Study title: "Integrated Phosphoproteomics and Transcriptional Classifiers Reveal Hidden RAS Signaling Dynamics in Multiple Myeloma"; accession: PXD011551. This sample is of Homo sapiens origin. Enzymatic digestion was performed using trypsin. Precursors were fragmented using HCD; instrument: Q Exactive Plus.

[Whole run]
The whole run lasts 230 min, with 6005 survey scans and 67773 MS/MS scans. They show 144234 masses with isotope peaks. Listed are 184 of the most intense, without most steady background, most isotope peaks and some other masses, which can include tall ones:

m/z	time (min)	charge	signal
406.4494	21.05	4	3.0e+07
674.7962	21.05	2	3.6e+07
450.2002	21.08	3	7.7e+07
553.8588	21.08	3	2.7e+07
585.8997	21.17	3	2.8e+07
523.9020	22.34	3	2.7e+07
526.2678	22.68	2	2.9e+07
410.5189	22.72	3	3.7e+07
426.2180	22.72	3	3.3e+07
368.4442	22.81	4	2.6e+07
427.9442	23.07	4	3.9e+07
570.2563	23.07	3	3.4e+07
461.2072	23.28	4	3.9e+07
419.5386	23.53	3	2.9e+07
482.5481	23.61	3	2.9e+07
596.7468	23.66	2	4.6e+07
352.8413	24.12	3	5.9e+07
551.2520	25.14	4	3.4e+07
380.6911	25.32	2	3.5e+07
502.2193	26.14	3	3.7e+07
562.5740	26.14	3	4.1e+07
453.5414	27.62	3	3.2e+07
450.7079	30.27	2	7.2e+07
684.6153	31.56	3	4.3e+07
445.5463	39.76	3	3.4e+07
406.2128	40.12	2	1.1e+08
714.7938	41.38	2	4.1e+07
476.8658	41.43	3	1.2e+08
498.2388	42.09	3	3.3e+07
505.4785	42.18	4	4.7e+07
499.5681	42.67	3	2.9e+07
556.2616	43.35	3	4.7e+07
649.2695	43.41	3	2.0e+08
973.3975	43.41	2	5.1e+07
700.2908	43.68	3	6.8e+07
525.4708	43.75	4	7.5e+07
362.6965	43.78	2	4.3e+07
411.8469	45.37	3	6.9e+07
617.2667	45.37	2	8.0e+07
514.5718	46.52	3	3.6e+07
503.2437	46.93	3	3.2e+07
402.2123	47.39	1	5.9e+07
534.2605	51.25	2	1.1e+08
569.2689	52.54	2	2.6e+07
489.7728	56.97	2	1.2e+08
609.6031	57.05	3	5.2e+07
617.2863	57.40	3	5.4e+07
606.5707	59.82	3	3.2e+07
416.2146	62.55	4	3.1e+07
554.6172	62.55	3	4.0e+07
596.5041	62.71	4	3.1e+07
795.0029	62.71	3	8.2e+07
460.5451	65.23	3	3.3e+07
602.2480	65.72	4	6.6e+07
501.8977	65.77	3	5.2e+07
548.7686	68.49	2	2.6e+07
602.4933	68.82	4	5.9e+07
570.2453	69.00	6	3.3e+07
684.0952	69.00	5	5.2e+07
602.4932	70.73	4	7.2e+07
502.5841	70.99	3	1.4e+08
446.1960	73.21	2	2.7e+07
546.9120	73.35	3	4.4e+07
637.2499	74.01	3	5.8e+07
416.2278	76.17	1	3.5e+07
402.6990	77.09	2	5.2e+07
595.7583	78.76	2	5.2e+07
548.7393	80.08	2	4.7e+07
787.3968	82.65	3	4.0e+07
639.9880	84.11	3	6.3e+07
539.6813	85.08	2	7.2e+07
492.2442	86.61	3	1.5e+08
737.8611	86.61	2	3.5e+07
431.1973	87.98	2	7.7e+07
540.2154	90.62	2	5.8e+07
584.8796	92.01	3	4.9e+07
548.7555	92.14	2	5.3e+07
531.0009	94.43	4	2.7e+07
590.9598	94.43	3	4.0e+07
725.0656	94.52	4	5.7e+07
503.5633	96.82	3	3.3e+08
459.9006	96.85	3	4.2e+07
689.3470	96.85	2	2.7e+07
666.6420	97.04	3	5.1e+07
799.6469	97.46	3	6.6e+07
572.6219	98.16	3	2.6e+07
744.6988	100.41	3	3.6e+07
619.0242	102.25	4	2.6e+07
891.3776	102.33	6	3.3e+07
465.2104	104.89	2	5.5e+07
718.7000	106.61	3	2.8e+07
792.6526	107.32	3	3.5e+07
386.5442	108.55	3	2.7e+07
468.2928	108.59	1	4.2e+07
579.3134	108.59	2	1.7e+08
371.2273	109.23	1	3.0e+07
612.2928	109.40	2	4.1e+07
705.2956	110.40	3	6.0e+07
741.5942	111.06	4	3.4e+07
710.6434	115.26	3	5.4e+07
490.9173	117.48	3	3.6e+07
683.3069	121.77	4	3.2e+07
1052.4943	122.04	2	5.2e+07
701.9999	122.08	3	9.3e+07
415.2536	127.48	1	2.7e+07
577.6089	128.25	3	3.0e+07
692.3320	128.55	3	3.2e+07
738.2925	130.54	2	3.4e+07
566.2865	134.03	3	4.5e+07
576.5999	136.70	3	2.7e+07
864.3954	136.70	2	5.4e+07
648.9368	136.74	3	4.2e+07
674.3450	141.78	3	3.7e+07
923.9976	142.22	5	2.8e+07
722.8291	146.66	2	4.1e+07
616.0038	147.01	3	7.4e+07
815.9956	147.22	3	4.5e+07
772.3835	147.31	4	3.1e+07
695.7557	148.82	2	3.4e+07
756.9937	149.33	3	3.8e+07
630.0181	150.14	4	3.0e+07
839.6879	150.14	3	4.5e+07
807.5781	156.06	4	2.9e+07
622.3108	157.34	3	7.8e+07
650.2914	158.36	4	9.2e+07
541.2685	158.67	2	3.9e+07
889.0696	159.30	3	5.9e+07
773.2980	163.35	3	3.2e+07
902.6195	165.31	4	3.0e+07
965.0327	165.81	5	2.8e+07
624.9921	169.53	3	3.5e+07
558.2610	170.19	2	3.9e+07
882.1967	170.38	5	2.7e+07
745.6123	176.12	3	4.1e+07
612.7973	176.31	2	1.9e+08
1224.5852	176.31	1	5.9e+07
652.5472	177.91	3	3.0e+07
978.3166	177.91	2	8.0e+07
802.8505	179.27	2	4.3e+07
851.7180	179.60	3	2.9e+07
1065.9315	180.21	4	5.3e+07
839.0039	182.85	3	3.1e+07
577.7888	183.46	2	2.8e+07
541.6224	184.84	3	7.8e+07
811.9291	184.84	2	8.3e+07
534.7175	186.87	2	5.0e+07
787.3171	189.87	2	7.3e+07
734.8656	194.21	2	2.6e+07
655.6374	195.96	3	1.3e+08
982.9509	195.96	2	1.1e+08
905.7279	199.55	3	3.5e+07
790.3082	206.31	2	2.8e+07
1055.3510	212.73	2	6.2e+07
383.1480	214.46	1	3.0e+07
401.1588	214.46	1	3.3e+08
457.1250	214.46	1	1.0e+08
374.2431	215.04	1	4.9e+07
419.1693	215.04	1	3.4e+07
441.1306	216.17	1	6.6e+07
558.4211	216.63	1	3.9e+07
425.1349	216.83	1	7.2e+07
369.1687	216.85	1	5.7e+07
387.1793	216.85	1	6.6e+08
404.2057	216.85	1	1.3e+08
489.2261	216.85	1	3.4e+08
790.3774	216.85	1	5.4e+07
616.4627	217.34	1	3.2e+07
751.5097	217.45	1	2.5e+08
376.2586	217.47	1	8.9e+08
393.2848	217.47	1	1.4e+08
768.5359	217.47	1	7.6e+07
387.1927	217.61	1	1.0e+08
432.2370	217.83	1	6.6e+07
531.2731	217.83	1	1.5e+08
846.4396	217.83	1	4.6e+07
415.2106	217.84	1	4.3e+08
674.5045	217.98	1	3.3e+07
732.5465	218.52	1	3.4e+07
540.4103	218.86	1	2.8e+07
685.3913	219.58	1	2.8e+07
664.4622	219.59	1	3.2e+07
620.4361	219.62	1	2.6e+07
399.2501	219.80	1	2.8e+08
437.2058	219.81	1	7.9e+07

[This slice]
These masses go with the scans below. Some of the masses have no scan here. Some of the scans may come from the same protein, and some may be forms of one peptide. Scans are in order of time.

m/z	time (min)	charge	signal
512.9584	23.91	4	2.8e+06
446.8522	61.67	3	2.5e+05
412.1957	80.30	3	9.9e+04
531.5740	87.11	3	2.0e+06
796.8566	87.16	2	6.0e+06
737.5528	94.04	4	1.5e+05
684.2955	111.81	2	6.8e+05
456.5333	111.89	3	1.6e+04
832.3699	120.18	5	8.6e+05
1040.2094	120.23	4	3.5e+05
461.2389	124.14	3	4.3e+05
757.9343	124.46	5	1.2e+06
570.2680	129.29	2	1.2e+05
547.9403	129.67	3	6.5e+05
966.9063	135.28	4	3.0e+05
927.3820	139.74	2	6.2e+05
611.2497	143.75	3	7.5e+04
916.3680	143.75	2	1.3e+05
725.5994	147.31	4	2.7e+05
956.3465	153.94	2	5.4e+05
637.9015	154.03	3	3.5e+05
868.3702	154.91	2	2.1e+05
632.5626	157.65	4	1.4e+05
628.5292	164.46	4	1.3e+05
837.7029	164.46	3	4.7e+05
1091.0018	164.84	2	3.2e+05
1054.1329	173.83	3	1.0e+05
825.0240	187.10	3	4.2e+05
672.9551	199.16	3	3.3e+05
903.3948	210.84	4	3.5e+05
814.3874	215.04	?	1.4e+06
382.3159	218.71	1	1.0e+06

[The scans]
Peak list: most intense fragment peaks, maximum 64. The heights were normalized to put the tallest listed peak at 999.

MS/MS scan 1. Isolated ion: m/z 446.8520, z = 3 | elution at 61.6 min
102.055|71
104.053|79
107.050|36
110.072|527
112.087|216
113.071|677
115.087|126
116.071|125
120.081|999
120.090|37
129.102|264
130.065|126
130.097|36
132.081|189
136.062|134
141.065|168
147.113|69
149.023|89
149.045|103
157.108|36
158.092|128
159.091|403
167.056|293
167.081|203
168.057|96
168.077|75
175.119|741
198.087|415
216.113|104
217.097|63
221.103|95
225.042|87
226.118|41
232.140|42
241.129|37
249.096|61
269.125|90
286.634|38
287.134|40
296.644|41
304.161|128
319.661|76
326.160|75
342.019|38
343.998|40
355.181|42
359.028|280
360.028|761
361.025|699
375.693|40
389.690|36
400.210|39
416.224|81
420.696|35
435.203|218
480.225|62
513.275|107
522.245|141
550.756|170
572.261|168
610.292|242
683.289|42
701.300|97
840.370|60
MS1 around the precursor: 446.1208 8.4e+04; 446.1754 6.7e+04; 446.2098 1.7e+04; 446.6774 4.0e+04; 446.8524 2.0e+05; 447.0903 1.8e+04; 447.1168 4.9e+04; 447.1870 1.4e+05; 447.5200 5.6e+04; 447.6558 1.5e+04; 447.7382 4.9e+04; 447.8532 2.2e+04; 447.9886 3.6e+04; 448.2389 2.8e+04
Possible identities:
1) S[Phospho]AGWREHMER (prob. 0.99)
Source protein: GRB10-interacting GYF protein 2 (GIGYF2, Q6Y7W6)
Assigned peaks: Imm-E 102.055, Imm-M 104.053, Imm-H 110.072, Imm-R-NH3 112.087, b2-H3PO4 141.065, y1-H2O 157.108, y1-NH3 158.092, Imm-W 159.091, y1 175.119, b3-H3PO4 198.087, y4^2 286.634, y2-NH3 287.134, y2 304.161, int GWR 400.210, y6-NH3^2 420.696, y3 435.203, y7^2 522.245, y8^2 550.756, y4 572.261, y5-H2O 683.289, y5 701.300, y6-NH3 840.370

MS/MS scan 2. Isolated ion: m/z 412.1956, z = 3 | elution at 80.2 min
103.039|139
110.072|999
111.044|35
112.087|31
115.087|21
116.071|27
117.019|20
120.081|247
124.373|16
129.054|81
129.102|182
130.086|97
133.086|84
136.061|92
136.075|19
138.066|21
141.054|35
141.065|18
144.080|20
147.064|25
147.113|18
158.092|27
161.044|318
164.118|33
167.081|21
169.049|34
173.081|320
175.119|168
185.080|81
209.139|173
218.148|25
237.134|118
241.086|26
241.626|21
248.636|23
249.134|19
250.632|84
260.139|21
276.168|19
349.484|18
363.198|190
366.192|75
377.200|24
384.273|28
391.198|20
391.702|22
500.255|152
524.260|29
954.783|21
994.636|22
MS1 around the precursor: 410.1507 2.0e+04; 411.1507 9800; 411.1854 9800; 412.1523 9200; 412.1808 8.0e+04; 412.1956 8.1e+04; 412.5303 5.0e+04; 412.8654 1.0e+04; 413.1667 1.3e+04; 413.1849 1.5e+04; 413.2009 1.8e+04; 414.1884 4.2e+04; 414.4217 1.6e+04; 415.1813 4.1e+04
Possible identities:
1) HVFS[Phospho]AIHSTR (prob. 0.99)
Source protein: Phosphorylase b kinase regulatory subunit alpha, liver isoform (PHKA2, P46019)
Assigned peaks: Imm-H 110.072, Imm-R-NH3 112.087, Imm-F 120.081, y1-NH3 158.092, y1 175.119, a2 209.139, b2 237.134, y4-H2O^2 241.626, y4^2 250.632, y2 276.168, y3 363.198, b3-H2O 366.192, y7-H3PO4^2 377.200, y4 500.255, b5-H3PO4 524.260

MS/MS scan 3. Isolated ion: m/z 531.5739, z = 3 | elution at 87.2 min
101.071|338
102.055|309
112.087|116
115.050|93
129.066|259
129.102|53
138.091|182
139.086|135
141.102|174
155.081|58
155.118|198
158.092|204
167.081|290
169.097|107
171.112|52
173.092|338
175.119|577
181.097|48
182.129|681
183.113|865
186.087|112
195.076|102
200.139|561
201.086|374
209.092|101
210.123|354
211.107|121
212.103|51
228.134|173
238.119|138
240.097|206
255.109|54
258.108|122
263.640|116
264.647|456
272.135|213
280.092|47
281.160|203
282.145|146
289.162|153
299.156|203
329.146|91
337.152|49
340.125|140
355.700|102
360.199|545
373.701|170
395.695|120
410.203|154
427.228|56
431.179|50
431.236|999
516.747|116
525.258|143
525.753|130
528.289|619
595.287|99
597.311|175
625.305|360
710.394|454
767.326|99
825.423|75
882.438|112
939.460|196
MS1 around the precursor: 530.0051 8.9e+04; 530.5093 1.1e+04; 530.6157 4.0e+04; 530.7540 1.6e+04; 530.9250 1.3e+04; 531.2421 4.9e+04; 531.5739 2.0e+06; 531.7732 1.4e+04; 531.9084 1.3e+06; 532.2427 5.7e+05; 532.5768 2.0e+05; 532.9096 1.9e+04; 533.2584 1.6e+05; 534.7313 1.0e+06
Possible identities:
1) QVAEQGGDLS[Phospho]PAANR (prob. 0.99)
Source protein: Serine/threonine-protein kinase 10 (STK10, O94804)
Assigned peaks: a1 101.071, Imm-E 102.055, Imm-R-NH3 112.087, int GG 115.050, int PA-CO 141.102, y1-NH3 158.092, int PA 169.097, int VA 171.112, int AE-CO 173.092, y1 175.119, int QG 186.087, a2 200.139, int AE 201.086, b2-H2O 210.123, b2-NH3 211.107, b2 228.134, int EQ-H2O 240.097, int EQ 258.108, y5^2 264.647, y2-NH3 272.135, b3-H2O 281.160, b3-NH3 282.145, y2 289.162, y6-H3PO4^2 299.156, int AEQ 329.146, y7-H3PO4^2 355.700, y3 360.199, b4-H2O 410.203, y4 431.236, y5 528.289, b6-H2O 595.287, y6-H3PO4 597.311, y7-H3PO4 710.394, b8-H2O 767.326, y8-H3PO4 825.423, y9-H3PO4 882.438, y10-H3PO4 939.460

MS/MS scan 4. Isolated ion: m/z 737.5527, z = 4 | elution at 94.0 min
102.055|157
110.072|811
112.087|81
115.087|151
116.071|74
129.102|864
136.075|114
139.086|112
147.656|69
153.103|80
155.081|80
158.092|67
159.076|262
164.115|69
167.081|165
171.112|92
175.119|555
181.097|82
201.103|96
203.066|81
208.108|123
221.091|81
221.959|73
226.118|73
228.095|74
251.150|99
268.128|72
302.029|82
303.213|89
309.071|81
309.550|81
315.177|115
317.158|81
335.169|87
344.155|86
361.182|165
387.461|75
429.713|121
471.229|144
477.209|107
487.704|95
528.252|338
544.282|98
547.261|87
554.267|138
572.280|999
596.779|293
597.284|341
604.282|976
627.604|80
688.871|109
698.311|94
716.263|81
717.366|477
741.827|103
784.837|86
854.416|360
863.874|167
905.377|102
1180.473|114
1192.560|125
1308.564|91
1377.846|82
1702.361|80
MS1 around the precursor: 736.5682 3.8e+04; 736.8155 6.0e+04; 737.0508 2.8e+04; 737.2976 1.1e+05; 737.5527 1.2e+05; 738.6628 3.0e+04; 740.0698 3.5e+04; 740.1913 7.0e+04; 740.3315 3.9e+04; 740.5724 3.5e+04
Possible identities:
1) SARSST[Phospho]PSS[Phospho]PTGTSSSDSGGHHIGWGER isolated at M+2 (prob. 0.20)
2) SARSS[Phospho]TPSS[Phospho]PTGTSSSDSGGHHIGWGER isolated at M+2 (prob. 0.20)
3) SARS[Phospho]STPSS[Phospho]PTGTSSSDSGGHHIGWGER isolated at M+2 (prob. 0.20)
The doubt is over which residue is modified.
Source protein: Phosphorylase b kinase regulatory subunit alpha, liver isoform (PHKA2, P46019), if the peptide is right
Assigned peaks under the best match: Imm-E 102.055, Imm-H 110.072, Imm-R-NH3 112.087, b3^2 158.092, b2 159.076, int IG 171.112, y1 175.119, y3^2 181.097, int SD 203.066, int HI 251.150, b3 315.177, b7-H3PO4^2 335.169, y3-NH3 344.155, y3 361.182, b5-H2O 471.229, y4 547.261, b6-H3PO4 572.280, y11^2 596.779, y11^2 13C 597.284, y5 604.282, y6 717.366, y15^2 784.837, y7 854.416, y17^2 863.874, y11 1192.560

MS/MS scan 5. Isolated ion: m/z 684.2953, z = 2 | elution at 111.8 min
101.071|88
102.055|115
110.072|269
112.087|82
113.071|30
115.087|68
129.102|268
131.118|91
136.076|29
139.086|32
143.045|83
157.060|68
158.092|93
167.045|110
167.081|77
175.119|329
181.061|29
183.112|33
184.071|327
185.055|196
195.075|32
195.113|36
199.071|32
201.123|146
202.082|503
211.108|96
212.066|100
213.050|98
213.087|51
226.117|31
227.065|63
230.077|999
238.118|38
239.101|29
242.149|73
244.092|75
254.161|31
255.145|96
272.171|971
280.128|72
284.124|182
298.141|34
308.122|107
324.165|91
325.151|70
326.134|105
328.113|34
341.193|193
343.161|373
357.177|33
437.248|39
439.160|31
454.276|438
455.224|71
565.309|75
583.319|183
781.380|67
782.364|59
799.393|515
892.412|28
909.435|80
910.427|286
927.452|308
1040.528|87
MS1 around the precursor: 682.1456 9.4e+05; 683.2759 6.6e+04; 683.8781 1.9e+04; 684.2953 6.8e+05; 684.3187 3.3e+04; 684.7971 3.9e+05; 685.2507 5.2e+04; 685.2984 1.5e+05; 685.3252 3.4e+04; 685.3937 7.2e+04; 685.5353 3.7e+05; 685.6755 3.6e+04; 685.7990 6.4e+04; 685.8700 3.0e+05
Possible identities:
1) NDLQDTEIS[Phospho]PR (prob. 0.99)
Source protein: E3 ubiquitin-protein ligase RAD18 (RAD18, Q9NS91)
Assigned peaks: Imm-Q 101.071, Imm-E 102.055, Imm-R-NH3 112.087, y1-NH3 158.092, y1 175.119, a2 202.082, b2-H2O 212.066, b2-NH3 213.050, b2 230.077, int LQ 242.149, int QD 244.092, y2-H2O 254.161, y2-NH3 255.145, y2 272.171, b3-H2O 325.151, b3-NH3 326.134, y3-H3PO4 341.193, b3 343.161, int DLQ 357.177, y4-H3PO4 454.276, y5-H3PO4 583.319, y7-H3PO4 799.393, y8-H3PO4 927.452, y9-H3PO4 1040.528

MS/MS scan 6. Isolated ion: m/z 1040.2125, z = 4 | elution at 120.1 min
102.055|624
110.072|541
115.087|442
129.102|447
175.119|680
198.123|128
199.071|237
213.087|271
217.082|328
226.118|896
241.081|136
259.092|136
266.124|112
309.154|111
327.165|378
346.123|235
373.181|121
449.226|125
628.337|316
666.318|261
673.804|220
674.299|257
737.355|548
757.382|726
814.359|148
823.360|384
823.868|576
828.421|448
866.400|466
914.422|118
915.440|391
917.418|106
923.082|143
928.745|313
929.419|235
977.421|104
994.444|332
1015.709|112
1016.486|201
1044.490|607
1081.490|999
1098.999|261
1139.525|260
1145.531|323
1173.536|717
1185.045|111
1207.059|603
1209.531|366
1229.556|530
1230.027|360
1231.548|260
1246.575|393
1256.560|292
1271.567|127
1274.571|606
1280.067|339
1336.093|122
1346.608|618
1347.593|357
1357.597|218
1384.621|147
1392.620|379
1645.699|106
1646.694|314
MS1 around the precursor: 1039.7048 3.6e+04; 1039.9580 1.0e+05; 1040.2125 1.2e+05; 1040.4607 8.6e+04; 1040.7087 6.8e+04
Possible identities:
1) TDRVGVEASEETPQTSSSS[Phospho]ARPGTPSDHQSQEASQFER isolated at M+2 (prob. 0.40)
2) TDRVGVEASEETPQTSSSSARPGT[Phospho]PSDHQSQEASQFER isolated at M+2 (prob. 0.30)
3) TDRVGVEASEETPQTSSS[Phospho]SARPGTPSDHQSQEASQFER isolated at M+2 (prob. 0.10)
4) TDRVGVEASEETPQTSS[Phospho]SSARPGTPSDHQSQEASQFER isolated at M+2 (prob. 0.05)
The doubt is over which residue is modified.
Source protein: GRB10-interacting GYF protein 2 (GIGYF2, Q6Y7W6)
Assigned peaks under the best match: Imm-E 102.055, Imm-H 110.072, y1 175.119, b2-H2O 199.071, b2 217.082, y3^2 226.118, int EE-H2O 241.081, int EE 259.092, int HQ 266.124, int TPQ-H2O 309.154, int TPQ 327.165, int SEE 346.123, b3 373.181, b9-H2O^2 449.226, b6 628.337, y5 666.318, y11^2 673.804, y11^2 13C 674.299, y6 737.355, b7 757.382, y14-H2O^2 814.359, y14^2 823.360, y14^2 13C 823.868, b8 828.421, y7 866.400, b9 915.440, y8-NH3 977.421, y8 994.444, b10 1044.490, y9 1081.490, y20-H3PO4^2 1098.999, a11 1145.531, b11 1173.536, b24-H3PO4^2 1207.059, y10 1209.531, y23-H3PO4^2 1229.556, b12-H2O 1256.560, b12 1274.571, y24-H3PO4^2 1280.067, y11 1346.608, y26-H3PO4^2 1392.620, y14 1645.699, y14 13C 1646.694

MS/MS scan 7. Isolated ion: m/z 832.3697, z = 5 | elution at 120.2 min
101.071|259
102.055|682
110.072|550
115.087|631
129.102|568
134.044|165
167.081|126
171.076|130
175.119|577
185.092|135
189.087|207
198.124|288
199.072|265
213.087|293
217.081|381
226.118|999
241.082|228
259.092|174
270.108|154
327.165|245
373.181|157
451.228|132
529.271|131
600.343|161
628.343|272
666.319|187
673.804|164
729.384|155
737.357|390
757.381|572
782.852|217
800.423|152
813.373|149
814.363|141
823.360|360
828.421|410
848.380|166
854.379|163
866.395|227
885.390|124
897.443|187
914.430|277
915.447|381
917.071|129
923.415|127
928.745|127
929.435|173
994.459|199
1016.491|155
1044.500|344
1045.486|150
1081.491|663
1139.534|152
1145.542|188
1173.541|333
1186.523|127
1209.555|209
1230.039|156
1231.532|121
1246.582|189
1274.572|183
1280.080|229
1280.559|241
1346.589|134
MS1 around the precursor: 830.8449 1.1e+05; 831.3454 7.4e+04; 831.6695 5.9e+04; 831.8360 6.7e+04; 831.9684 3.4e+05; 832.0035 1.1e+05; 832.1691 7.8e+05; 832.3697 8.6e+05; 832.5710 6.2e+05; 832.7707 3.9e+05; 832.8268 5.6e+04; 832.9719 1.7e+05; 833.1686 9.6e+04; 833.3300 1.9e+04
Possible identities:
1) TDRVGVEASEETPQTS[Phospho]SSSARPGTPSDHQSQEASQFER isolated at M+2 (prob. 0.15)
2) TDRVGVEASEETPQTSS[Phospho]SSARPGTPSDHQSQEASQFER isolated at M+2 (prob. 0.15)
3) TDRVGVEASEETPQTSSSSARPGT[Phospho]PSDHQSQEASQFER isolated at M+2 (prob. 0.15)
4) TDRVGVEASEETPQTSSS[Phospho]SARPGTPSDHQSQEASQFER isolated at M+2 (prob. 0.15)
The doubt is over which residue is modified.
Source protein: GRB10-interacting GYF protein 2 (GIGYF2, Q6Y7W6), if the peptide is right
Assigned peaks under the best match: Imm-Q 101.071, Imm-E 102.055, Imm-H 110.072, int PS-H2O 167.081, y1 175.119, int PS 185.092, a2 189.087, b2-H2O 199.072, b2 217.081, y3^2 226.118, int EE-H2O 241.082, int EE 259.092, int TPQ 327.165, b3 373.181, y3 451.228, b5 529.271, a6 600.343, b6 628.343, y5 666.319, y11^2 673.804, a7 729.384, y6 737.357, b7 757.381, a8 800.423, y14-H2O^2 814.363, y14^2 823.360, b8 828.421, y7-H2O 848.380, y7 866.395, b9-H2O 897.443, b9 915.447, y8 994.459, b10 1044.500, y9 1081.491, a11 1145.542, b11 1173.541, y22-NH3^2 1186.523, y10 1209.555, a12 1246.582, b12 1274.572, y24-H3PO4^2 1280.080, y11 1346.589

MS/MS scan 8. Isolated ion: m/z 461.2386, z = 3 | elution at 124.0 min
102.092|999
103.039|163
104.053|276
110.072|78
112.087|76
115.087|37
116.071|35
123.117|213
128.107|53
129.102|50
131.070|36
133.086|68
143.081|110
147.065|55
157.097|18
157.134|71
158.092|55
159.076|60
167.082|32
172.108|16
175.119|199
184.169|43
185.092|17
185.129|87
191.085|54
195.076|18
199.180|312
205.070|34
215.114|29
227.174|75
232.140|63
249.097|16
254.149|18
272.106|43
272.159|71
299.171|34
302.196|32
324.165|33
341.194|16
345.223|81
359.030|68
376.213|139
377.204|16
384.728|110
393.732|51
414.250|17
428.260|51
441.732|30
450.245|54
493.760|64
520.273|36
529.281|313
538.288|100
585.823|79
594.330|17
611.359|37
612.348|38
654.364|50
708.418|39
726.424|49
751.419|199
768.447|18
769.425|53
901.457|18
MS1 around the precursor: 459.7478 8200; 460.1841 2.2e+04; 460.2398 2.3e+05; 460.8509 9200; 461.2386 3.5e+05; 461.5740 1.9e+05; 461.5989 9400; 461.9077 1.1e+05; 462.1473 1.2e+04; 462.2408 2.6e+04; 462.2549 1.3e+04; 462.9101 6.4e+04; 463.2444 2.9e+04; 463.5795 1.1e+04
Possible identities:
1) ILASMPSRT[Phospho]IGR (prob. 0.45)
2) ILAS[Phospho]MPSRTIGR (prob. 0.30)
3) ILASMPS[Phospho]RTIGR (prob. 0.20)
The doubt is over which residue is modified.
Source protein: Transmembrane channel-like protein 6 (TMC6, Q7Z403)
Assigned peaks under the best match: Imm-M 104.053, Imm-R-NH3 112.087, y1-NH3 158.092, y1 175.119, a2 199.180, y2-NH3 215.114, b2 227.174, y2 232.140, int LAS-H2O 254.149, int LAS 272.159, int PSR 341.194, y3 345.223, y7-H3PO4^2 384.728, y4-H3PO4 428.260, y8-H3PO4^2 450.245, y9-H3PO4^2 493.760, y10-H3PO4^2 529.281, y11-H3PO4^2 585.823, y7-H3PO4 768.447

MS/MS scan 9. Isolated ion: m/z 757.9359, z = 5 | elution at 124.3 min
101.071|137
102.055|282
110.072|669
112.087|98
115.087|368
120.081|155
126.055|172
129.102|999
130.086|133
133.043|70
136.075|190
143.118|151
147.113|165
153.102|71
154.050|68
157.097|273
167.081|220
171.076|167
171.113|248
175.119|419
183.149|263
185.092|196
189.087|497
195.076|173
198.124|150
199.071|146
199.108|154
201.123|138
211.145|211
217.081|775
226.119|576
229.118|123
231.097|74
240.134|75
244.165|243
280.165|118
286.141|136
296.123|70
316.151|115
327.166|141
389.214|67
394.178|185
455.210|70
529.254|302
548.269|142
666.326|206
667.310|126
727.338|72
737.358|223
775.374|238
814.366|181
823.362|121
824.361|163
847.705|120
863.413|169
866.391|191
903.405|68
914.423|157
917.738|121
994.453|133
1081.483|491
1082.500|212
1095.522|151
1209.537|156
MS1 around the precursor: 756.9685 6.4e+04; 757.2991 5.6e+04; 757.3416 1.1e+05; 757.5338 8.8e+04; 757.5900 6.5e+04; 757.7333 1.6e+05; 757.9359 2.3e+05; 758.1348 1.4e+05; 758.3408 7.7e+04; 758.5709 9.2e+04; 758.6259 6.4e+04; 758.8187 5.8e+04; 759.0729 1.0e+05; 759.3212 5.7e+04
Possible identities:
1) VGVEASEET[Phospho]PQTSSSSARPGTPSDHQSQEASQFER isolated at M+2 (prob. 0.35)
2) VGVEAS[Phospho]EETPQTSSSSARPGTPSDHQSQEASQFER isolated at M+2 (prob. 0.20)
3) VGVEASEETPQTSSSSARPGT[Phospho]PSDHQSQEASQFER isolated at M+2 (prob. 0.10)
4) VGVEASEETPQTS[Phospho]SSSARPGTPSDHQSQEASQFER isolated at M+2 (prob. 0.05)
The doubt is over which residue is modified.
Source protein: GRB10-interacting GYF protein 2 (GIGYF2, Q6Y7W6), if the peptide is right
Assigned peaks under the best match: Imm-Q 101.071, Imm-E 102.055, Imm-H 110.072, Imm-R-NH3 112.087, Imm-F 120.081, a2 129.102, b2 157.097, y1 175.119, y3^2 226.119, int GVE 286.141, int PQT 327.166, y5 666.326, y6 737.358, y14-H2O^2 814.366, y14^2 823.362, y7 866.391, y8 994.453, y9 1081.483, y10 1209.537

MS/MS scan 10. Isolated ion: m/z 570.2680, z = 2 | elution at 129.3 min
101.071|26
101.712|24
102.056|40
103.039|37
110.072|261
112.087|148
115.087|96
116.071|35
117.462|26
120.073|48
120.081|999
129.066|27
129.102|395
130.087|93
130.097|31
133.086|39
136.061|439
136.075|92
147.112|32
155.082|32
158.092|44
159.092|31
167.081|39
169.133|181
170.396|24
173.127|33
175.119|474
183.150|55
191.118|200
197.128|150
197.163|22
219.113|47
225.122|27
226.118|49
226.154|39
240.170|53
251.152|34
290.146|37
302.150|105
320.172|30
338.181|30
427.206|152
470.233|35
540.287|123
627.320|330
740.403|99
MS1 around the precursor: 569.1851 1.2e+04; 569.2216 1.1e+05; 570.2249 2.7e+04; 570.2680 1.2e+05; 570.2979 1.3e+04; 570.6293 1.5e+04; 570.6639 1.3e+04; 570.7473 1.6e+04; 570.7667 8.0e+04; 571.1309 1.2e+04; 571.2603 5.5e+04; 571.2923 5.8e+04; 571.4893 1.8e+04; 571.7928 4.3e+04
Possible identities:
1) FAT[Phospho]LSLHDR (prob. 0.99)
Source protein: WD repeat-containing protein 20 (WDR20, Q8TBZ3)
Assigned peaks: Imm-H 110.072, Imm-R-NH3 112.087, Imm-F 120.081, y1-NH3 158.092, y1 175.119, a2 191.118, b2 219.113, int LH 251.152, y2 290.146, b3-H3PO4 302.150, int SLH-H2O 320.172, int SLH 338.181, y3 427.206, y4 540.287, y5 627.320, y6 740.403

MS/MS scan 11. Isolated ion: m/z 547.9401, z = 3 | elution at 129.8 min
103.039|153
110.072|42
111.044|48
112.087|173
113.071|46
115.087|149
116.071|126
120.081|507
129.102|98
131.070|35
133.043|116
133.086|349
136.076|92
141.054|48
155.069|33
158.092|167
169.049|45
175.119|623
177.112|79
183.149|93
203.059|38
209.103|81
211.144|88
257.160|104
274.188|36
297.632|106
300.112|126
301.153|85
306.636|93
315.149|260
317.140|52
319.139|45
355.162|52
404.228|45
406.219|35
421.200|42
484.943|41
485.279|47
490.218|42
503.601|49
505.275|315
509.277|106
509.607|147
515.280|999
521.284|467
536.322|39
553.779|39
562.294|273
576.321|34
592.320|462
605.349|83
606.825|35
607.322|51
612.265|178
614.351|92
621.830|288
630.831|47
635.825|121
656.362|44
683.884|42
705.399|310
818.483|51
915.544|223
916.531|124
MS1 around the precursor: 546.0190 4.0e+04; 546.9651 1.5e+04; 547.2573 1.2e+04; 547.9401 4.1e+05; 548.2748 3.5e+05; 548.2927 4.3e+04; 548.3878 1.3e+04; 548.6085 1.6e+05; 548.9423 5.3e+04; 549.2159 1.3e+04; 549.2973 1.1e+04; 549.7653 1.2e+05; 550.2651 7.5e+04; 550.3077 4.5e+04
Possible identities:
1) C[Carbamidomethyl]RSS[Phospho]RPLLGNFVR (prob. 0.65)
2) C[Carbamidomethyl]RS[Phospho]SRPLLGNFVR (prob. 0.35)
The doubt is over which residue is modified.
Source protein: Transmembrane channel-like protein 6 (TMC6, Q7Z403)
Assigned peaks under the best match: Imm-R-NH3 112.087, Imm-F 120.081, a1 133.043, y1-NH3 158.092, y1 175.119, int PL-CO 183.149, int PL 211.144, y2-NH3 257.160, y2 274.188, b2-NH3 300.112, b5-H3PO4^2 315.149, b2 317.140, int GNF 319.139, y3-NH3 404.228, b9-H3PO4^2 505.275, p-H3PO4^3 515.280, y9^2 536.322, b10-H3PO4^2 562.294, y5 592.320, y11-H3PO4^2 614.351, b11-H3PO4^2 635.825, y6 705.399, y7 818.483, y8 915.544

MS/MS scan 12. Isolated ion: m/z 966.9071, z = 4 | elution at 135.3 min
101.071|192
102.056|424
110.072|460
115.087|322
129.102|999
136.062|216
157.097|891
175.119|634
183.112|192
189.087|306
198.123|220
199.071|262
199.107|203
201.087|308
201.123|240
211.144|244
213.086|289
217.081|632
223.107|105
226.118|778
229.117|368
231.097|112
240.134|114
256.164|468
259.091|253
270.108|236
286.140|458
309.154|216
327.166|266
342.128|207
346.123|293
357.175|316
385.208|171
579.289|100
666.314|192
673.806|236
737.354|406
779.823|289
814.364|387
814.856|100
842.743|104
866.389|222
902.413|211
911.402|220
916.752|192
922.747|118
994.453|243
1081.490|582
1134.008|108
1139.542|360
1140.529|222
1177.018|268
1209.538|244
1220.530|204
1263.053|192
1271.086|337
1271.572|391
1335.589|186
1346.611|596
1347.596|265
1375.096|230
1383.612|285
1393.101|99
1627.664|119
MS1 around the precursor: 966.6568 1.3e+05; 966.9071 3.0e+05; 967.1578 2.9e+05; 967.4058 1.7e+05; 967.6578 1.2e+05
Possible identities:
1) VGVEASEETPQTSSSSARPGT[Phospho]PS[Phospho]DHQSQEASQFER isolated at M+1 (prob. 0.10)
2) VGVEASEETPQTS[Phospho]SSSARPGTPS[Phospho]DHQSQEASQFER isolated at M+1 (prob. 0.05)
3) VGVEASEETPQTSS[Phospho]SSARPGTPS[Phospho]DHQSQEASQFER isolated at M+1 (prob. 0.05)
4) VGVEASEETPQTS[Phospho]SSSARPGT[Phospho]PSDHQSQEASQFER isolated at M+1 (prob. 0.05)
The doubt is over which residue is modified.
Source protein: GRB10-interacting GYF protein 2 (GIGYF2, Q6Y7W6), if the peptide is right
Assigned peaks under the best match: Imm-Q 101.071, Imm-E 102.056, Imm-H 110.072, a2 129.102, b2 157.097, y1 175.119, int TS 189.087, int SE-H2O 199.071, int TP 199.107, int EA 201.087, int VE-CO 201.123, int ET-H2O 213.086, int SE 217.081, y3^2 226.118, int VE 229.117, int ET 231.097, b3 256.164, int EE 259.091, int GVE 286.140, int TPQ-H2O 309.154, int TPQ 327.166, int SEE 346.123, int GVEA 357.175, b4 385.208, y4 579.289, y5 666.314, y11^2 673.806, y6 737.354, y14-H3PO4^2 814.364, y7 866.389, b9 902.413, y8 994.453, y9 1081.490, y10 1209.538, y11 1346.611

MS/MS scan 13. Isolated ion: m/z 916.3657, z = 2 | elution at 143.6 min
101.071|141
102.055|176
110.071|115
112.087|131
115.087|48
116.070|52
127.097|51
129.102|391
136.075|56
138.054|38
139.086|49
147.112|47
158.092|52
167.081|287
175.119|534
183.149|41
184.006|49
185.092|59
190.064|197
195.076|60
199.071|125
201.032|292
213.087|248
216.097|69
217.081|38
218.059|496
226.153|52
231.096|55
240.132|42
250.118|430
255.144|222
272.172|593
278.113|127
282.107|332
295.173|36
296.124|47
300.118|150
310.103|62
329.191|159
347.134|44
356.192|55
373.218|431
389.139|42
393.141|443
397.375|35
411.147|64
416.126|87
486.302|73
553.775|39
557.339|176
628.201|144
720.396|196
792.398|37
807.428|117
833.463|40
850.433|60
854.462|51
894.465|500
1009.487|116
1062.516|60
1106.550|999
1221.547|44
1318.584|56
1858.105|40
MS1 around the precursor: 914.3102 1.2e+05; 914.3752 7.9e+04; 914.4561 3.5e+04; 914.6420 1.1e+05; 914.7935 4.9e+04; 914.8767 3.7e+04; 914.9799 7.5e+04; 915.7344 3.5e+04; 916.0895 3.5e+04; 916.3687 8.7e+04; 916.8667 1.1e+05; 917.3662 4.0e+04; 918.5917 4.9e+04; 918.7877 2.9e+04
Possible identities:
1) GC[Carbamidomethyl]ES[Phospho]PDPDSSYALTPR (prob. 0.99)
Source protein: Isoform 5 of Myocyte-specific enhancer factor 2C (MEF2C, Q06413-5)
Assigned peaks: Imm-E 102.055, Imm-R-NH3 112.087, Imm-Y 136.075, y1-NH3 158.092, y1 175.119, int PD-CO 185.092, a2 190.064, int PD 213.087, b2 218.059, y2-NH3 255.144, y2 272.172, int PDS-H2O 282.107, int PDS 300.118, y3-NH3 356.192, y3 373.218, b4-H3PO4 416.126, y4 486.302, y10^2 553.775, y5 557.339, b6-H3PO4 628.201, y6 720.396, y7 807.428, y8 894.465, y9 1009.487, y10 1106.550

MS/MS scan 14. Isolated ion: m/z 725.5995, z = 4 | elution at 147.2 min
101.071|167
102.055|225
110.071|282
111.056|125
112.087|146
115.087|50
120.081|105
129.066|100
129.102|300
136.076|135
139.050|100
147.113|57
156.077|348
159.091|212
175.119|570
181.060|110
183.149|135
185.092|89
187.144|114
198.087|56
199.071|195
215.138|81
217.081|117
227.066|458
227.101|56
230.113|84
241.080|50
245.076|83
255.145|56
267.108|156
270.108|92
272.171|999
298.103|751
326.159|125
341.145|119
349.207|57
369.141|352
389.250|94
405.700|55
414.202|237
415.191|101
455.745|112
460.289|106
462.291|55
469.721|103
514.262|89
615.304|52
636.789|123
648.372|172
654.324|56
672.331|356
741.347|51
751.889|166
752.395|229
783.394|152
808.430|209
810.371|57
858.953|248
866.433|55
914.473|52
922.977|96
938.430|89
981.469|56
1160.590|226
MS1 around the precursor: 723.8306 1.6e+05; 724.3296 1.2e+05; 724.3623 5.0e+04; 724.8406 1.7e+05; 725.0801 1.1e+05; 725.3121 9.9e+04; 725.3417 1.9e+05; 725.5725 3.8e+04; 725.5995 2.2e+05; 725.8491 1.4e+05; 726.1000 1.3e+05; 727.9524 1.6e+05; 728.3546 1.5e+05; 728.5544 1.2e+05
Possible identities:
1) EREVTGSS[Phospho]QQTLWRPEGTQSTATLR isolated at M+1 (prob. 0.55)
2) EREVTGS[Phospho]SQQTLWRPEGTQSTATLR isolated at M+1 (prob. 0.40)
The doubt is over which residue is modified.
Source protein: Transmembrane channel-like protein 6 (TMC6, Q7Z403)
Assigned peaks under the best match: Imm-Q 101.071, a1 102.055, Imm-R-NH3 112.087, Imm-W 159.091, y1 175.119, y3 389.250, b3 415.191, y4 460.289, b4 514.262, b5 615.304, y6 648.372, b6-H2O 654.324, b6 672.331, b7-H2O 741.347, y13^2 751.889, y13^2 13C 752.395, y14^2 808.430, y15^2 858.953, y16-NH3^2 914.473, y16^2 922.977, y11 1160.590

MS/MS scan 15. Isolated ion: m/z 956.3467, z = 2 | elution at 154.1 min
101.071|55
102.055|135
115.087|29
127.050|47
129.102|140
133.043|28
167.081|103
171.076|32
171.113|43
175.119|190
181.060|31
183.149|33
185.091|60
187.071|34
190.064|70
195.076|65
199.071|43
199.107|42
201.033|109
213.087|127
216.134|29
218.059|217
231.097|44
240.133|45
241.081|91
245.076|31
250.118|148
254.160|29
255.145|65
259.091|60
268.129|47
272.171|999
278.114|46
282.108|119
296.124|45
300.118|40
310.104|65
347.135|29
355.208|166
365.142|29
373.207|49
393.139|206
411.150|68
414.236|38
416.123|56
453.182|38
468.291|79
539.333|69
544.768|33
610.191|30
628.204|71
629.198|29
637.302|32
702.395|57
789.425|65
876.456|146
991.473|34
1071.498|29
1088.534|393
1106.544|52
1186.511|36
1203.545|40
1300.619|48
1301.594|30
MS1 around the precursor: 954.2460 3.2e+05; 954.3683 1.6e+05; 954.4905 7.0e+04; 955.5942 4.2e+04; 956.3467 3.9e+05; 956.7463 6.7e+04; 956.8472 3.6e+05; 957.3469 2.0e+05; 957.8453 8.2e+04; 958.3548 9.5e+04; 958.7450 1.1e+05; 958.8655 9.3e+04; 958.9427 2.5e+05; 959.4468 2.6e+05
Against scan 13, this peptide measures about 79.96 Da heavier. Recurring here: scan 13's b2, y1 and y2. Moved by the same mass: scan 13's y3 to 453.182, y5 to 637.302, y10 to 1186.511.
Possible identities:
1) GC[Carbamidomethyl]ES[Phospho]PDPDSSYALT[Phospho]PR (prob. 0.99)
Source protein: Isoform 5 of Myocyte-specific enhancer factor 2C (MEF2C, Q06413-5)
Assigned peaks: Imm-E 102.055, Imm-C(cam) 133.043, y1 175.119, int PD-CO 185.091, a2 190.064, int PD 213.087, b2 218.059, y2-H2O 254.160, y2-NH3 255.145, y2 272.171, int PDS-H2O 282.108, int PDS 300.118, y3-H3PO4 355.208, b4-H3PO4 416.123, y3 453.182, y4-H3PO4 468.291, y5-H3PO4 539.333, y10-H3PO4^2 544.768, b6-H3PO4 628.204, y5 637.302, y6-H3PO4 702.395, y7-H3PO4 789.425, y8-H3PO4 876.456, y9-H3PO4 991.473, y10-H3PO4 1088.534, y10 1186.511, y12-H3PO4 1300.619

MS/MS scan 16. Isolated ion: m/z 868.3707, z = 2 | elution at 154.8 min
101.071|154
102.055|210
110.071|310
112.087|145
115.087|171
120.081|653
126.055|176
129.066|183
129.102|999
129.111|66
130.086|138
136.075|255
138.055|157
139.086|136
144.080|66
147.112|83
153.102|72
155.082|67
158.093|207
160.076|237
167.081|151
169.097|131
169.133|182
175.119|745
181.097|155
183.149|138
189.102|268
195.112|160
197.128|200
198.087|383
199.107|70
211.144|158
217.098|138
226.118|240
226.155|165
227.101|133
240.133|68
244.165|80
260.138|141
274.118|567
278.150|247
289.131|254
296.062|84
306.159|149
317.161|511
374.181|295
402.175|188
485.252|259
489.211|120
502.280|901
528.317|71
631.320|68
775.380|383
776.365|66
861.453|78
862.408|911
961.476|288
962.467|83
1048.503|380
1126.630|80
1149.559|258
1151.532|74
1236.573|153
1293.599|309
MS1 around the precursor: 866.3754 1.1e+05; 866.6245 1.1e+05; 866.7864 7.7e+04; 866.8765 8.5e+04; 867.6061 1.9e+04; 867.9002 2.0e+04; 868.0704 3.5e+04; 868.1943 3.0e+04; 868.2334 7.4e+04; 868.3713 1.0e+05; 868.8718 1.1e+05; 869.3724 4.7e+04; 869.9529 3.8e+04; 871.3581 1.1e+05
Possible identities:
1) GAS[Phospho]FGSTSVSGSEPVMR (prob. 0.99)
Source protein: Stonin-2 (STON2, Q8WXE9)
Assigned peaks: a2 101.071, Imm-E 102.055, Imm-R-NH3 112.087, Imm-F 120.081, b2 129.066, y1-NH3 158.093, int PV-CO 169.133, y1 175.119, int PV 197.128, b3-H3PO4 198.087, int EP-CO 199.107, int EP 227.101, y2-NH3 289.131, b3 296.062, y2 306.159, b5-H3PO4 402.175, y4-NH3 485.252, b6-H3PO4 489.211, y4 502.280, y5 631.320, y7 775.380, b9-H3PO4 776.365, y8 862.408, y9 961.476, y10 1048.503, y11 1149.559, y12 1236.573, y13 1293.599

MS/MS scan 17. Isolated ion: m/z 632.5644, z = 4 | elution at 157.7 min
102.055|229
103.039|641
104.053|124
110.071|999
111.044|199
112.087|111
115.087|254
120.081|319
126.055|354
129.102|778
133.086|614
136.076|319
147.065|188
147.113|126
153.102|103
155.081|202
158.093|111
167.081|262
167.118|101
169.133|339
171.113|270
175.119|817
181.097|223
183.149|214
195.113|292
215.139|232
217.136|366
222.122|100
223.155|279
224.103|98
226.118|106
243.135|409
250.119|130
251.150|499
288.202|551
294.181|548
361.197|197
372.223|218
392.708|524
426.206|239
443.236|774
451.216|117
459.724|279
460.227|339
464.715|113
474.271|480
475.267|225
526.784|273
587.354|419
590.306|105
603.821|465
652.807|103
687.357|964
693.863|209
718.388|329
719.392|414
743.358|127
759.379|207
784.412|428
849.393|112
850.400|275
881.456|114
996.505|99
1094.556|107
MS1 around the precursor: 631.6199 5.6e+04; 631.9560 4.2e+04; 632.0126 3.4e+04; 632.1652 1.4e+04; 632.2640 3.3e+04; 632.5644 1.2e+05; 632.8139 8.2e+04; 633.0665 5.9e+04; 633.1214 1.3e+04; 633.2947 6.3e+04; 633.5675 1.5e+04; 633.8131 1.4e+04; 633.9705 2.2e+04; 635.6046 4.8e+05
Possible identities:
1) GSPPVPGGPRQPS[Phospho]PGPTPPPFPGNR (prob. 0.50)
2) GS[Phospho]PPVPGGPRQPSPGPTPPPFPGNR (prob. 0.25)
3) GSPPVPGGPRQPSPGPT[Phospho]PPPFPGNR (prob. 0.10)
The doubt is over which residue is modified.
Source protein: WAS/WASL-interacting protein family member 1 (WIPF1, O43516)
Assigned peaks under the best match: Imm-R-NH3 112.087, Imm-F 120.081, y1-NH3 158.093, y1 175.119, y4^2 222.122, b3-H2O 224.103, int PPV 294.181, y7^2 392.708, y4-NH3 426.206, y4 443.236, y5 590.306, y6 687.357, y7 784.412, y8 881.456, y20-H3PO4^2 996.505

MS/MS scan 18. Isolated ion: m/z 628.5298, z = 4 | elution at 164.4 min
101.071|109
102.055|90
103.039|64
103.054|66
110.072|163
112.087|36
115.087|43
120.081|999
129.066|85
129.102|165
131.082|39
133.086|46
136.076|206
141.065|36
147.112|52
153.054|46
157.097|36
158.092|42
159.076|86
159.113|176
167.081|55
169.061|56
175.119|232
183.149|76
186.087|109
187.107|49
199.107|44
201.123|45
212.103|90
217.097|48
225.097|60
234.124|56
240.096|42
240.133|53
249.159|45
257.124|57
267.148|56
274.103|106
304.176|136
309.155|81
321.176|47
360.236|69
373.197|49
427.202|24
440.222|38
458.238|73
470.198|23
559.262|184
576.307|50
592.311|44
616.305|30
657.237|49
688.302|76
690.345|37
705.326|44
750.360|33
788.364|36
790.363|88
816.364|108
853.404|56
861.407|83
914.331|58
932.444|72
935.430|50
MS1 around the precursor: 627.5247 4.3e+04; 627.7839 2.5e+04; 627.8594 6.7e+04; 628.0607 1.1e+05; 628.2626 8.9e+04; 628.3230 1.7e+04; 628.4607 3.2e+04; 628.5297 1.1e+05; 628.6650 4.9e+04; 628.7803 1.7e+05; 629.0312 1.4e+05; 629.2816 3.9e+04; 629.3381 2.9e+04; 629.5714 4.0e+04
Possible identities:
1) RFS[Phospho]ADEQFFSVGQAASSSAHSSK (prob. 0.99)
Source protein: Phosphorylase b kinase regulatory subunit alpha, liver isoform (PHKA2, P46019)
Assigned peaks: Imm-Q 101.071, Imm-E 102.055, Imm-H 110.072, Imm-R-NH3 112.087, Imm-F 120.081, y1-H2O 129.102, int AS-CO 131.082, int AS-H2O 141.065, y1 147.112, int VG 157.097, int GQ-CO 158.092, int AS 159.076, int SV-CO 159.113, int GQ 186.087, int SV 187.107, int HS 225.097, int GQA 257.124, b2 304.176, y3 321.176, b3-H3PO4 373.197, y4-H2O 440.222, y4 458.238, y12^2 559.262, y6 616.305, b5 657.237, b6-H3PO4 688.302, y8 790.363, b7-H3PO4 816.364, y9 861.407, b7 914.331, y10 932.444

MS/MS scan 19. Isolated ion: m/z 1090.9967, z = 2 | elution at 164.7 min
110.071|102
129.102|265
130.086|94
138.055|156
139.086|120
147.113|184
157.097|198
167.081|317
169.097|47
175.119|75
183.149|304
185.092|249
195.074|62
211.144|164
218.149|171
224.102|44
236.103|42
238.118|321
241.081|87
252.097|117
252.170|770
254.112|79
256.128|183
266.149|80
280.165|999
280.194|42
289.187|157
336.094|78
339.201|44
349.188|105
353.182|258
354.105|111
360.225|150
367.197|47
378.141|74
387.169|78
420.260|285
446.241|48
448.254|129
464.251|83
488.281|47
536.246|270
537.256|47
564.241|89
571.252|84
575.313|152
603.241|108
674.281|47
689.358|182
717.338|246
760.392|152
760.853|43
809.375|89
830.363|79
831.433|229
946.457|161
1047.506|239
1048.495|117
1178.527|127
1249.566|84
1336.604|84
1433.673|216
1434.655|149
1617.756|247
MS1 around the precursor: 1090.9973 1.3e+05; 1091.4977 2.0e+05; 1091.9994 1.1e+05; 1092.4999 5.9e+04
Possible identities:
1) VSS[Phospho]PLPSPSAMTDAANSQAAAK (prob. 0.70)
2) VS[Phospho]SPLPSPSAMTDAANSQAAAK (prob. 0.30)
The doubt is over which residue is modified.
Source protein: Transcriptional repressor p66-beta (GATAD2B, Q8WXI9)
Assigned peaks under the best match: y1-H2O 129.102, y1-NH3 130.086, y1 147.113, b2-H2O 169.097, y2 218.149, b3-H3PO4 256.128, y3 289.187, b3-H2O 336.094, b4-H3PO4 353.182, b3 354.105, y4 360.225, int S[Phospho]PL 378.141, int PSAM 387.169, y5 488.281, a5 536.246, b5 564.241, int PSPSAM 571.252, y6 575.313, int PSAMTD 603.241, y7 689.358, y15^2 717.338, y8 760.392, y16^2 760.853, y17^2 809.375, y9 831.433, y10 946.457, y11 1047.506, y13 1249.566, y14 1336.604, y15 1433.673, y17 1617.756

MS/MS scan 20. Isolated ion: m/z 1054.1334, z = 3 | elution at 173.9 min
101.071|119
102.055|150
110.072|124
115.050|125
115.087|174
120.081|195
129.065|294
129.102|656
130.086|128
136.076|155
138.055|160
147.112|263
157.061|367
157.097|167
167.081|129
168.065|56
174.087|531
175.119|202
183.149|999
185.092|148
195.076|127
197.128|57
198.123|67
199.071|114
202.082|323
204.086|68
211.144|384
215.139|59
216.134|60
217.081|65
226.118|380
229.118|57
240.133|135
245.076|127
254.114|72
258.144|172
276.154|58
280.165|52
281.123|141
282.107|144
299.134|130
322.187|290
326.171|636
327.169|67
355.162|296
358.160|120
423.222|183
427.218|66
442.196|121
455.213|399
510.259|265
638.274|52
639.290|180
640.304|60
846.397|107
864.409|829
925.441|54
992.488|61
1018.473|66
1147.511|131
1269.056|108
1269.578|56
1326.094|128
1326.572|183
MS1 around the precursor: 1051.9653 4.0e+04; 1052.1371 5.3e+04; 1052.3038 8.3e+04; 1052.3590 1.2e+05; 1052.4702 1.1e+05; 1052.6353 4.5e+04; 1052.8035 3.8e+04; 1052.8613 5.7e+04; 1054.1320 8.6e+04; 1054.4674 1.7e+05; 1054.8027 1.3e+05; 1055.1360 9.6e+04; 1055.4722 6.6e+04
Possible identities:
1) NSPLDELEEGEIRSDSETS[Phospho]KPQESFEK (prob. 0.25)
2) NSPLDELEEGEIRSDS[Phospho]ETSKPQESFEK (prob. 0.25)
3) NSPLDELEEGEIRS[Phospho]DSETSKPQESFEK (prob. 0.25)
4) NSPLDELEEGEIRSDSET[Phospho]SKPQESFEK (prob. 0.15)
The doubt is over which residue is modified.
Source protein: CASP8-associated protein 2 (CASP8AP2, Q9UKL3)
Assigned peaks under the best match: Imm-Q 101.071, Imm-E 102.055, Imm-F 120.081, y1-H2O 129.102, y1-NH3 130.086, y1 147.112, a2 174.087, b2 202.082, y2-H2O 258.144, y2 276.154, b3-H2O 281.123, b3-NH3 282.107, b3 299.134, int PLD 326.171, int PQE 355.162, int LDE 358.160, y3 423.222, int PLDE 455.213, y4 510.259, b6-H2O 638.274, y5 639.290, y7-H2O 846.397, y7 864.409, y16-H3PO4^2 925.441, y8 992.488, y18-H3PO4^2 1018.473, y20-H3PO4^2 1147.511

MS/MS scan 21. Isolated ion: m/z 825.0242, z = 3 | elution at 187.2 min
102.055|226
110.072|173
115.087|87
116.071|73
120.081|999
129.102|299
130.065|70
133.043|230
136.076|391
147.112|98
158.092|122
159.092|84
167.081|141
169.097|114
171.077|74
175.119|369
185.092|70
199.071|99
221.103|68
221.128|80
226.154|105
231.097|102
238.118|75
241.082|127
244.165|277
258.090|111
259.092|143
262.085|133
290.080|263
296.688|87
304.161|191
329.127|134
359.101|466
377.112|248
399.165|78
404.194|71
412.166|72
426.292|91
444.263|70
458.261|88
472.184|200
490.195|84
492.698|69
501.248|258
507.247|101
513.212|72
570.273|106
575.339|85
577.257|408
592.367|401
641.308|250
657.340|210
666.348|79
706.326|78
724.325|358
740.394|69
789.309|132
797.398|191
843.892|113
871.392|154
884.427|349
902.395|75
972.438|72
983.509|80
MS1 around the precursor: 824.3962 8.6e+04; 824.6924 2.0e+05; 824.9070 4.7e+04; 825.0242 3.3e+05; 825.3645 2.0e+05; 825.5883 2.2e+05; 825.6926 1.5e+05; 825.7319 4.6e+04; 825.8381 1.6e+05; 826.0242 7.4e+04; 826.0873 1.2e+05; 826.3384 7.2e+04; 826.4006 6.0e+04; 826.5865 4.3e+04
Possible identities:
1) C[Carbamidomethyl]ESIPAC[Carbamidomethyl]TTEELVSGVAS[Phospho]PC[Carbamidomethyl]PK isolated at M+1 (prob. 0.98)
Source protein: CASP8-associated protein 2 (CASP8AP2, Q9UKL3)
Assigned peaks: Imm-E 102.055, y1-H2O 129.102, a1 133.043, y1 147.112, y2-H2O 226.154, y2 244.165, a2 262.085, b2 290.080, int PAC[Carbamidomethyl] 329.127, b3-H2O 359.101, b3 377.112, y3 404.194, b4-H2O 472.184, b4 490.195, y4 501.248, y5-H3PO4 570.273, y6-H3PO4 641.308, y8-H3PO4 797.398, y9-H3PO4 884.427

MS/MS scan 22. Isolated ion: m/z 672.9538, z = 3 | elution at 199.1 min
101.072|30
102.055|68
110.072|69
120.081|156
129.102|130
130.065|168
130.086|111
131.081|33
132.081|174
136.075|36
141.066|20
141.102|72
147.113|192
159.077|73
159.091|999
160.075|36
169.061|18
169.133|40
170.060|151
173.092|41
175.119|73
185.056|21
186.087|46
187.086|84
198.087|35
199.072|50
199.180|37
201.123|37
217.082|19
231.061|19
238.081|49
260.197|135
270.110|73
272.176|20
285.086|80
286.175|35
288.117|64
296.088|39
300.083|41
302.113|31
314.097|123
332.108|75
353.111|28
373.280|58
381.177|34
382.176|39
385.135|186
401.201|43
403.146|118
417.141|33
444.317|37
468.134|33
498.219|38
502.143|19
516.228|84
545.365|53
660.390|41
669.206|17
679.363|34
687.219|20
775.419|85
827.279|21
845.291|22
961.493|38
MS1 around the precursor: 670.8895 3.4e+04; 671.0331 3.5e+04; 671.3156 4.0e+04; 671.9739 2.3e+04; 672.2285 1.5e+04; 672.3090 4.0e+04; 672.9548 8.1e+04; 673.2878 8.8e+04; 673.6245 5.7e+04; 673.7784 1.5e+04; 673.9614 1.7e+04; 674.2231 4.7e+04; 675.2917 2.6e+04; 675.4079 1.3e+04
Possible identities:
1) GTGQSDDS[Phospho]DIWDDTALIK (prob. 0.55)
2) GTGQS[Phospho]DDSDIWDDTALIK (prob. 0.35)
The doubt is over which residue is modified.
Source protein: Survival motor neuron protein (SMN1, Q16637)
Assigned peaks under the best match: Imm-Q 101.072, y1-H2O 129.102, y1-NH3 130.086, a2 131.081, b2-H2O 141.066, y1 147.113, b2 159.077, Imm-W 159.091, b3-H2O 198.087, y2 260.197, int DTA-H2O 270.110, int TAL 286.175, int DTA 288.117, int DDT-H2O 314.097, int DDT 332.108, y3 373.280, int DTAL 401.201, int DDTA 403.146, int WDD 417.141, y4 444.317, y5 545.365, y6 660.390, y7 775.419, b9-H3PO4 845.291, y8 961.493

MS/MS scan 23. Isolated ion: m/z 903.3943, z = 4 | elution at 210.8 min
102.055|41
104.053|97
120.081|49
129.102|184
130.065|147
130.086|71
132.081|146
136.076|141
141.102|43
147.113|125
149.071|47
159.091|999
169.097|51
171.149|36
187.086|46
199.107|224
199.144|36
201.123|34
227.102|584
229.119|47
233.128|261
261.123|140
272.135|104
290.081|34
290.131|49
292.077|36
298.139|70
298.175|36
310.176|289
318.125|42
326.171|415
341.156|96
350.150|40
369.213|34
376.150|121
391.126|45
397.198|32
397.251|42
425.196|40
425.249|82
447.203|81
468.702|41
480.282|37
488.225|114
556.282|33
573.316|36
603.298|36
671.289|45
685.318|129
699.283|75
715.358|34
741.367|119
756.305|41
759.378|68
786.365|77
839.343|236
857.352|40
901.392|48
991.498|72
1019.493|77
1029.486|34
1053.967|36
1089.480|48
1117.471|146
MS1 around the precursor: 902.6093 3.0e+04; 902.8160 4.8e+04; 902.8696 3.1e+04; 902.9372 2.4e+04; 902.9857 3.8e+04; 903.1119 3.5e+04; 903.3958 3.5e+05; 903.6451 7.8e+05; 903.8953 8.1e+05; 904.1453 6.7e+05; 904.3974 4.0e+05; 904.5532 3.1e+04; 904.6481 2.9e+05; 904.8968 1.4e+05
Possible identities:
1) RDS[Phospho]FIGTPYWMAPEVVMC[Carbamidomethyl]ETMKDTPYDYK (prob. 0.99)
Source protein: Serine/threonine-protein kinase 10 (STK10, O94804)
Assigned peaks: Imm-E 102.055, Imm-M 104.053, Imm-F 120.081, y1-H2O 129.102, y1-NH3 130.086, Imm-Y 136.076, int AP-CO 141.102, y1 147.113, Imm-W 159.091, int AP 169.097, int VV-CO 171.149, int TP 199.107, int VV 199.144, int EV-CO 201.123, int PE 227.102, int EV 229.119, int PY-CO 233.128, int PY 261.123, b2 272.135, int C[Carbamidomethyl]E 290.081, int WM-CO 290.131, int MC[Carbamidomethyl] 292.077, int APE 298.139, y2 310.176, int WM 318.125, int PEV 326.171, b3-H3PO4 341.156, b5^2 350.150, int IGTP 369.213, int PYD 376.150, int C[Carbamidomethyl]ET 391.126, int PYW 447.203, b8-H2O^2 468.702, b4-H3PO4 488.225, int PEVVM 556.282, a5 671.289, y5 685.318, b5 699.283, b6 756.305, b7-H3PO4 759.378, y6 786.365, b7-H2O 839.343, b7 857.352, y7 901.392, b9-H3PO4 1019.493, y8 1029.486, a9 1089.480, b9 1117.471

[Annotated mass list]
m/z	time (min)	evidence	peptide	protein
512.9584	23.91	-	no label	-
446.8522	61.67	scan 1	S[Phospho]AGWREHMER	GIGYF2
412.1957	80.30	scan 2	HVFS[Phospho]AIHSTR	PHKA2
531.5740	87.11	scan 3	QVAEQGGDLS[Phospho]PAANR	STK10
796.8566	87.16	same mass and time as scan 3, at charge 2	QVAEQGGDLS[Phospho]PAANR	STK10
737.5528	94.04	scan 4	SARSST[Phospho]PSS[Phospho]PTGTSSSDSGGHHIGWGER isolated at M+2 (only a guess)	PHKA2, if the peptide is right
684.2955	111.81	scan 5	NDLQDTEIS[Phospho]PR	RAD18
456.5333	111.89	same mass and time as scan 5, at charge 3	NDLQDTEIS[Phospho]PR	RAD18
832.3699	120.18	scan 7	TDRVGVEASEETPQTS[Phospho]SSSARPGTPSDHQSQEASQFER isolated at M+2 (only a guess)	GIGYF2, if the peptide is right
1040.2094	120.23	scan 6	TDRVGVEASEETPQTSSSS[Phospho]ARPGTPSDHQSQEASQFER isolated at M+2 (site uncertain)	GIGYF2
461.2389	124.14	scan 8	ILASMPSRT[Phospho]IGR (site uncertain)	TMC6
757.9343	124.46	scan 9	VGVEASEET[Phospho]PQTSSSSARPGTPSDHQSQEASQFER isolated at M+2 (only a guess)	GIGYF2, if the peptide is right
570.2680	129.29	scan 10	FAT[Phospho]LSLHDR	WDR20
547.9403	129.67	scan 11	C[Carbamidomethyl]RSS[Phospho]RPLLGNFVR (site uncertain)	TMC6
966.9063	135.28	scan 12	VGVEASEETPQTSSSSARPGT[Phospho]PS[Phospho]DHQSQEASQFER isolated at M+1 (only a guess)	GIGYF2, if the peptide is right
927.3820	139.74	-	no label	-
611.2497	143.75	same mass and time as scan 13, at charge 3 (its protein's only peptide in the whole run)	GC[Carbamidomethyl]ES[Phospho]PDPDSSYALTPR	MEF2C (rests on one peptide)
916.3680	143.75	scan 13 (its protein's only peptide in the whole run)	GC[Carbamidomethyl]ES[Phospho]PDPDSSYALTPR	MEF2C (rests on one peptide)
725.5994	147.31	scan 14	EREVTGSS[Phospho]QQTLWRPEGTQSTATLR isolated at M+1 (site uncertain)	TMC6
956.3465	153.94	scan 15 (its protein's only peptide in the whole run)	GC[Carbamidomethyl]ES[Phospho]PDPDSSYALT[Phospho]PR	MEF2C (rests on one peptide)
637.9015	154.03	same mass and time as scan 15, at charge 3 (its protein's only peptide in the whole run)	GC[Carbamidomethyl]ES[Phospho]PDPDSSYALT[Phospho]PR	MEF2C (rests on one peptide)
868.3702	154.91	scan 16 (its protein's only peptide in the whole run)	GAS[Phospho]FGSTSVSGSEPVMR	STON2 (rests on one peptide)
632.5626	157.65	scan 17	GSPPVPGGPRQPS[Phospho]PGPTPPPFPGNR (site uncertain)	WIPF1
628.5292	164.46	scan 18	RFS[Phospho]ADEQFFSVGQAASSSAHSSK	PHKA2
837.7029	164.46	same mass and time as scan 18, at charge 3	RFS[Phospho]ADEQFFSVGQAASSSAHSSK	PHKA2
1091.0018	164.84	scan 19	VSS[Phospho]PLPSPSAMTDAANSQAAAK (site uncertain)	GATAD2B
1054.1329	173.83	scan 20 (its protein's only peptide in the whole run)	NSPLDELEEGEIRSDSETS[Phospho]KPQESFEK (site uncertain)	CASP8AP2 (rests on one peptide)
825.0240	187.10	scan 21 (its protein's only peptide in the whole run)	C[Carbamidomethyl]ESIPAC[Carbamidomethyl]TTEELVSGVAS[Phospho]PC[Carbamidomethyl]PK isolated at M+1	CASP8AP2 (rests on one peptide)
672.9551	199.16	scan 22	GTGQSDDS[Phospho]DIWDDTALIK (site uncertain)	SMN1
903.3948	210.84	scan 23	RDS[Phospho]FIGTPYWMAPEVVMC[Carbamidomethyl]ETMKDTPYDYK	STK10
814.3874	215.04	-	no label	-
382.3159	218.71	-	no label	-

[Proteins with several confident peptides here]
- Scans 1 and 6: 2 peptides of GRB10-interacting GYF protein 2 (GIGYF2, Q6Y7W6). These scans cover residues 242-251 and 359-396 of its 1299 residues. Scans 7, 9 and 12 may belong here too.
- Scans 2 and 18: 2 peptides of Phosphorylase b kinase regulatory subunit alpha, liver isoform (PHKA2, P46019). These scans cover residues 688-697 and 1013-1035 of its 1235 residues. Scan 4 may belong here too.
- Scans 3 and 23: 2 peptides of Serine/threonine-protein kinase 10 (STK10, O94804). These scans cover residues 189-217 and 429-443 of its 968 residues.
- Scans 8, 11 and 14: 3 peptides of Transmembrane channel-like protein 6 (TMC6, Q7Z403). These scans cover residues 56-92 and 110-122 of its 805 residues.
- Scans 20 and 21: 2 peptides of CASP8-associated protein 2 (CASP8AP2, Q9UKL3). These scans cover residues 927-953 and 1351-1372 of its 1982 residues.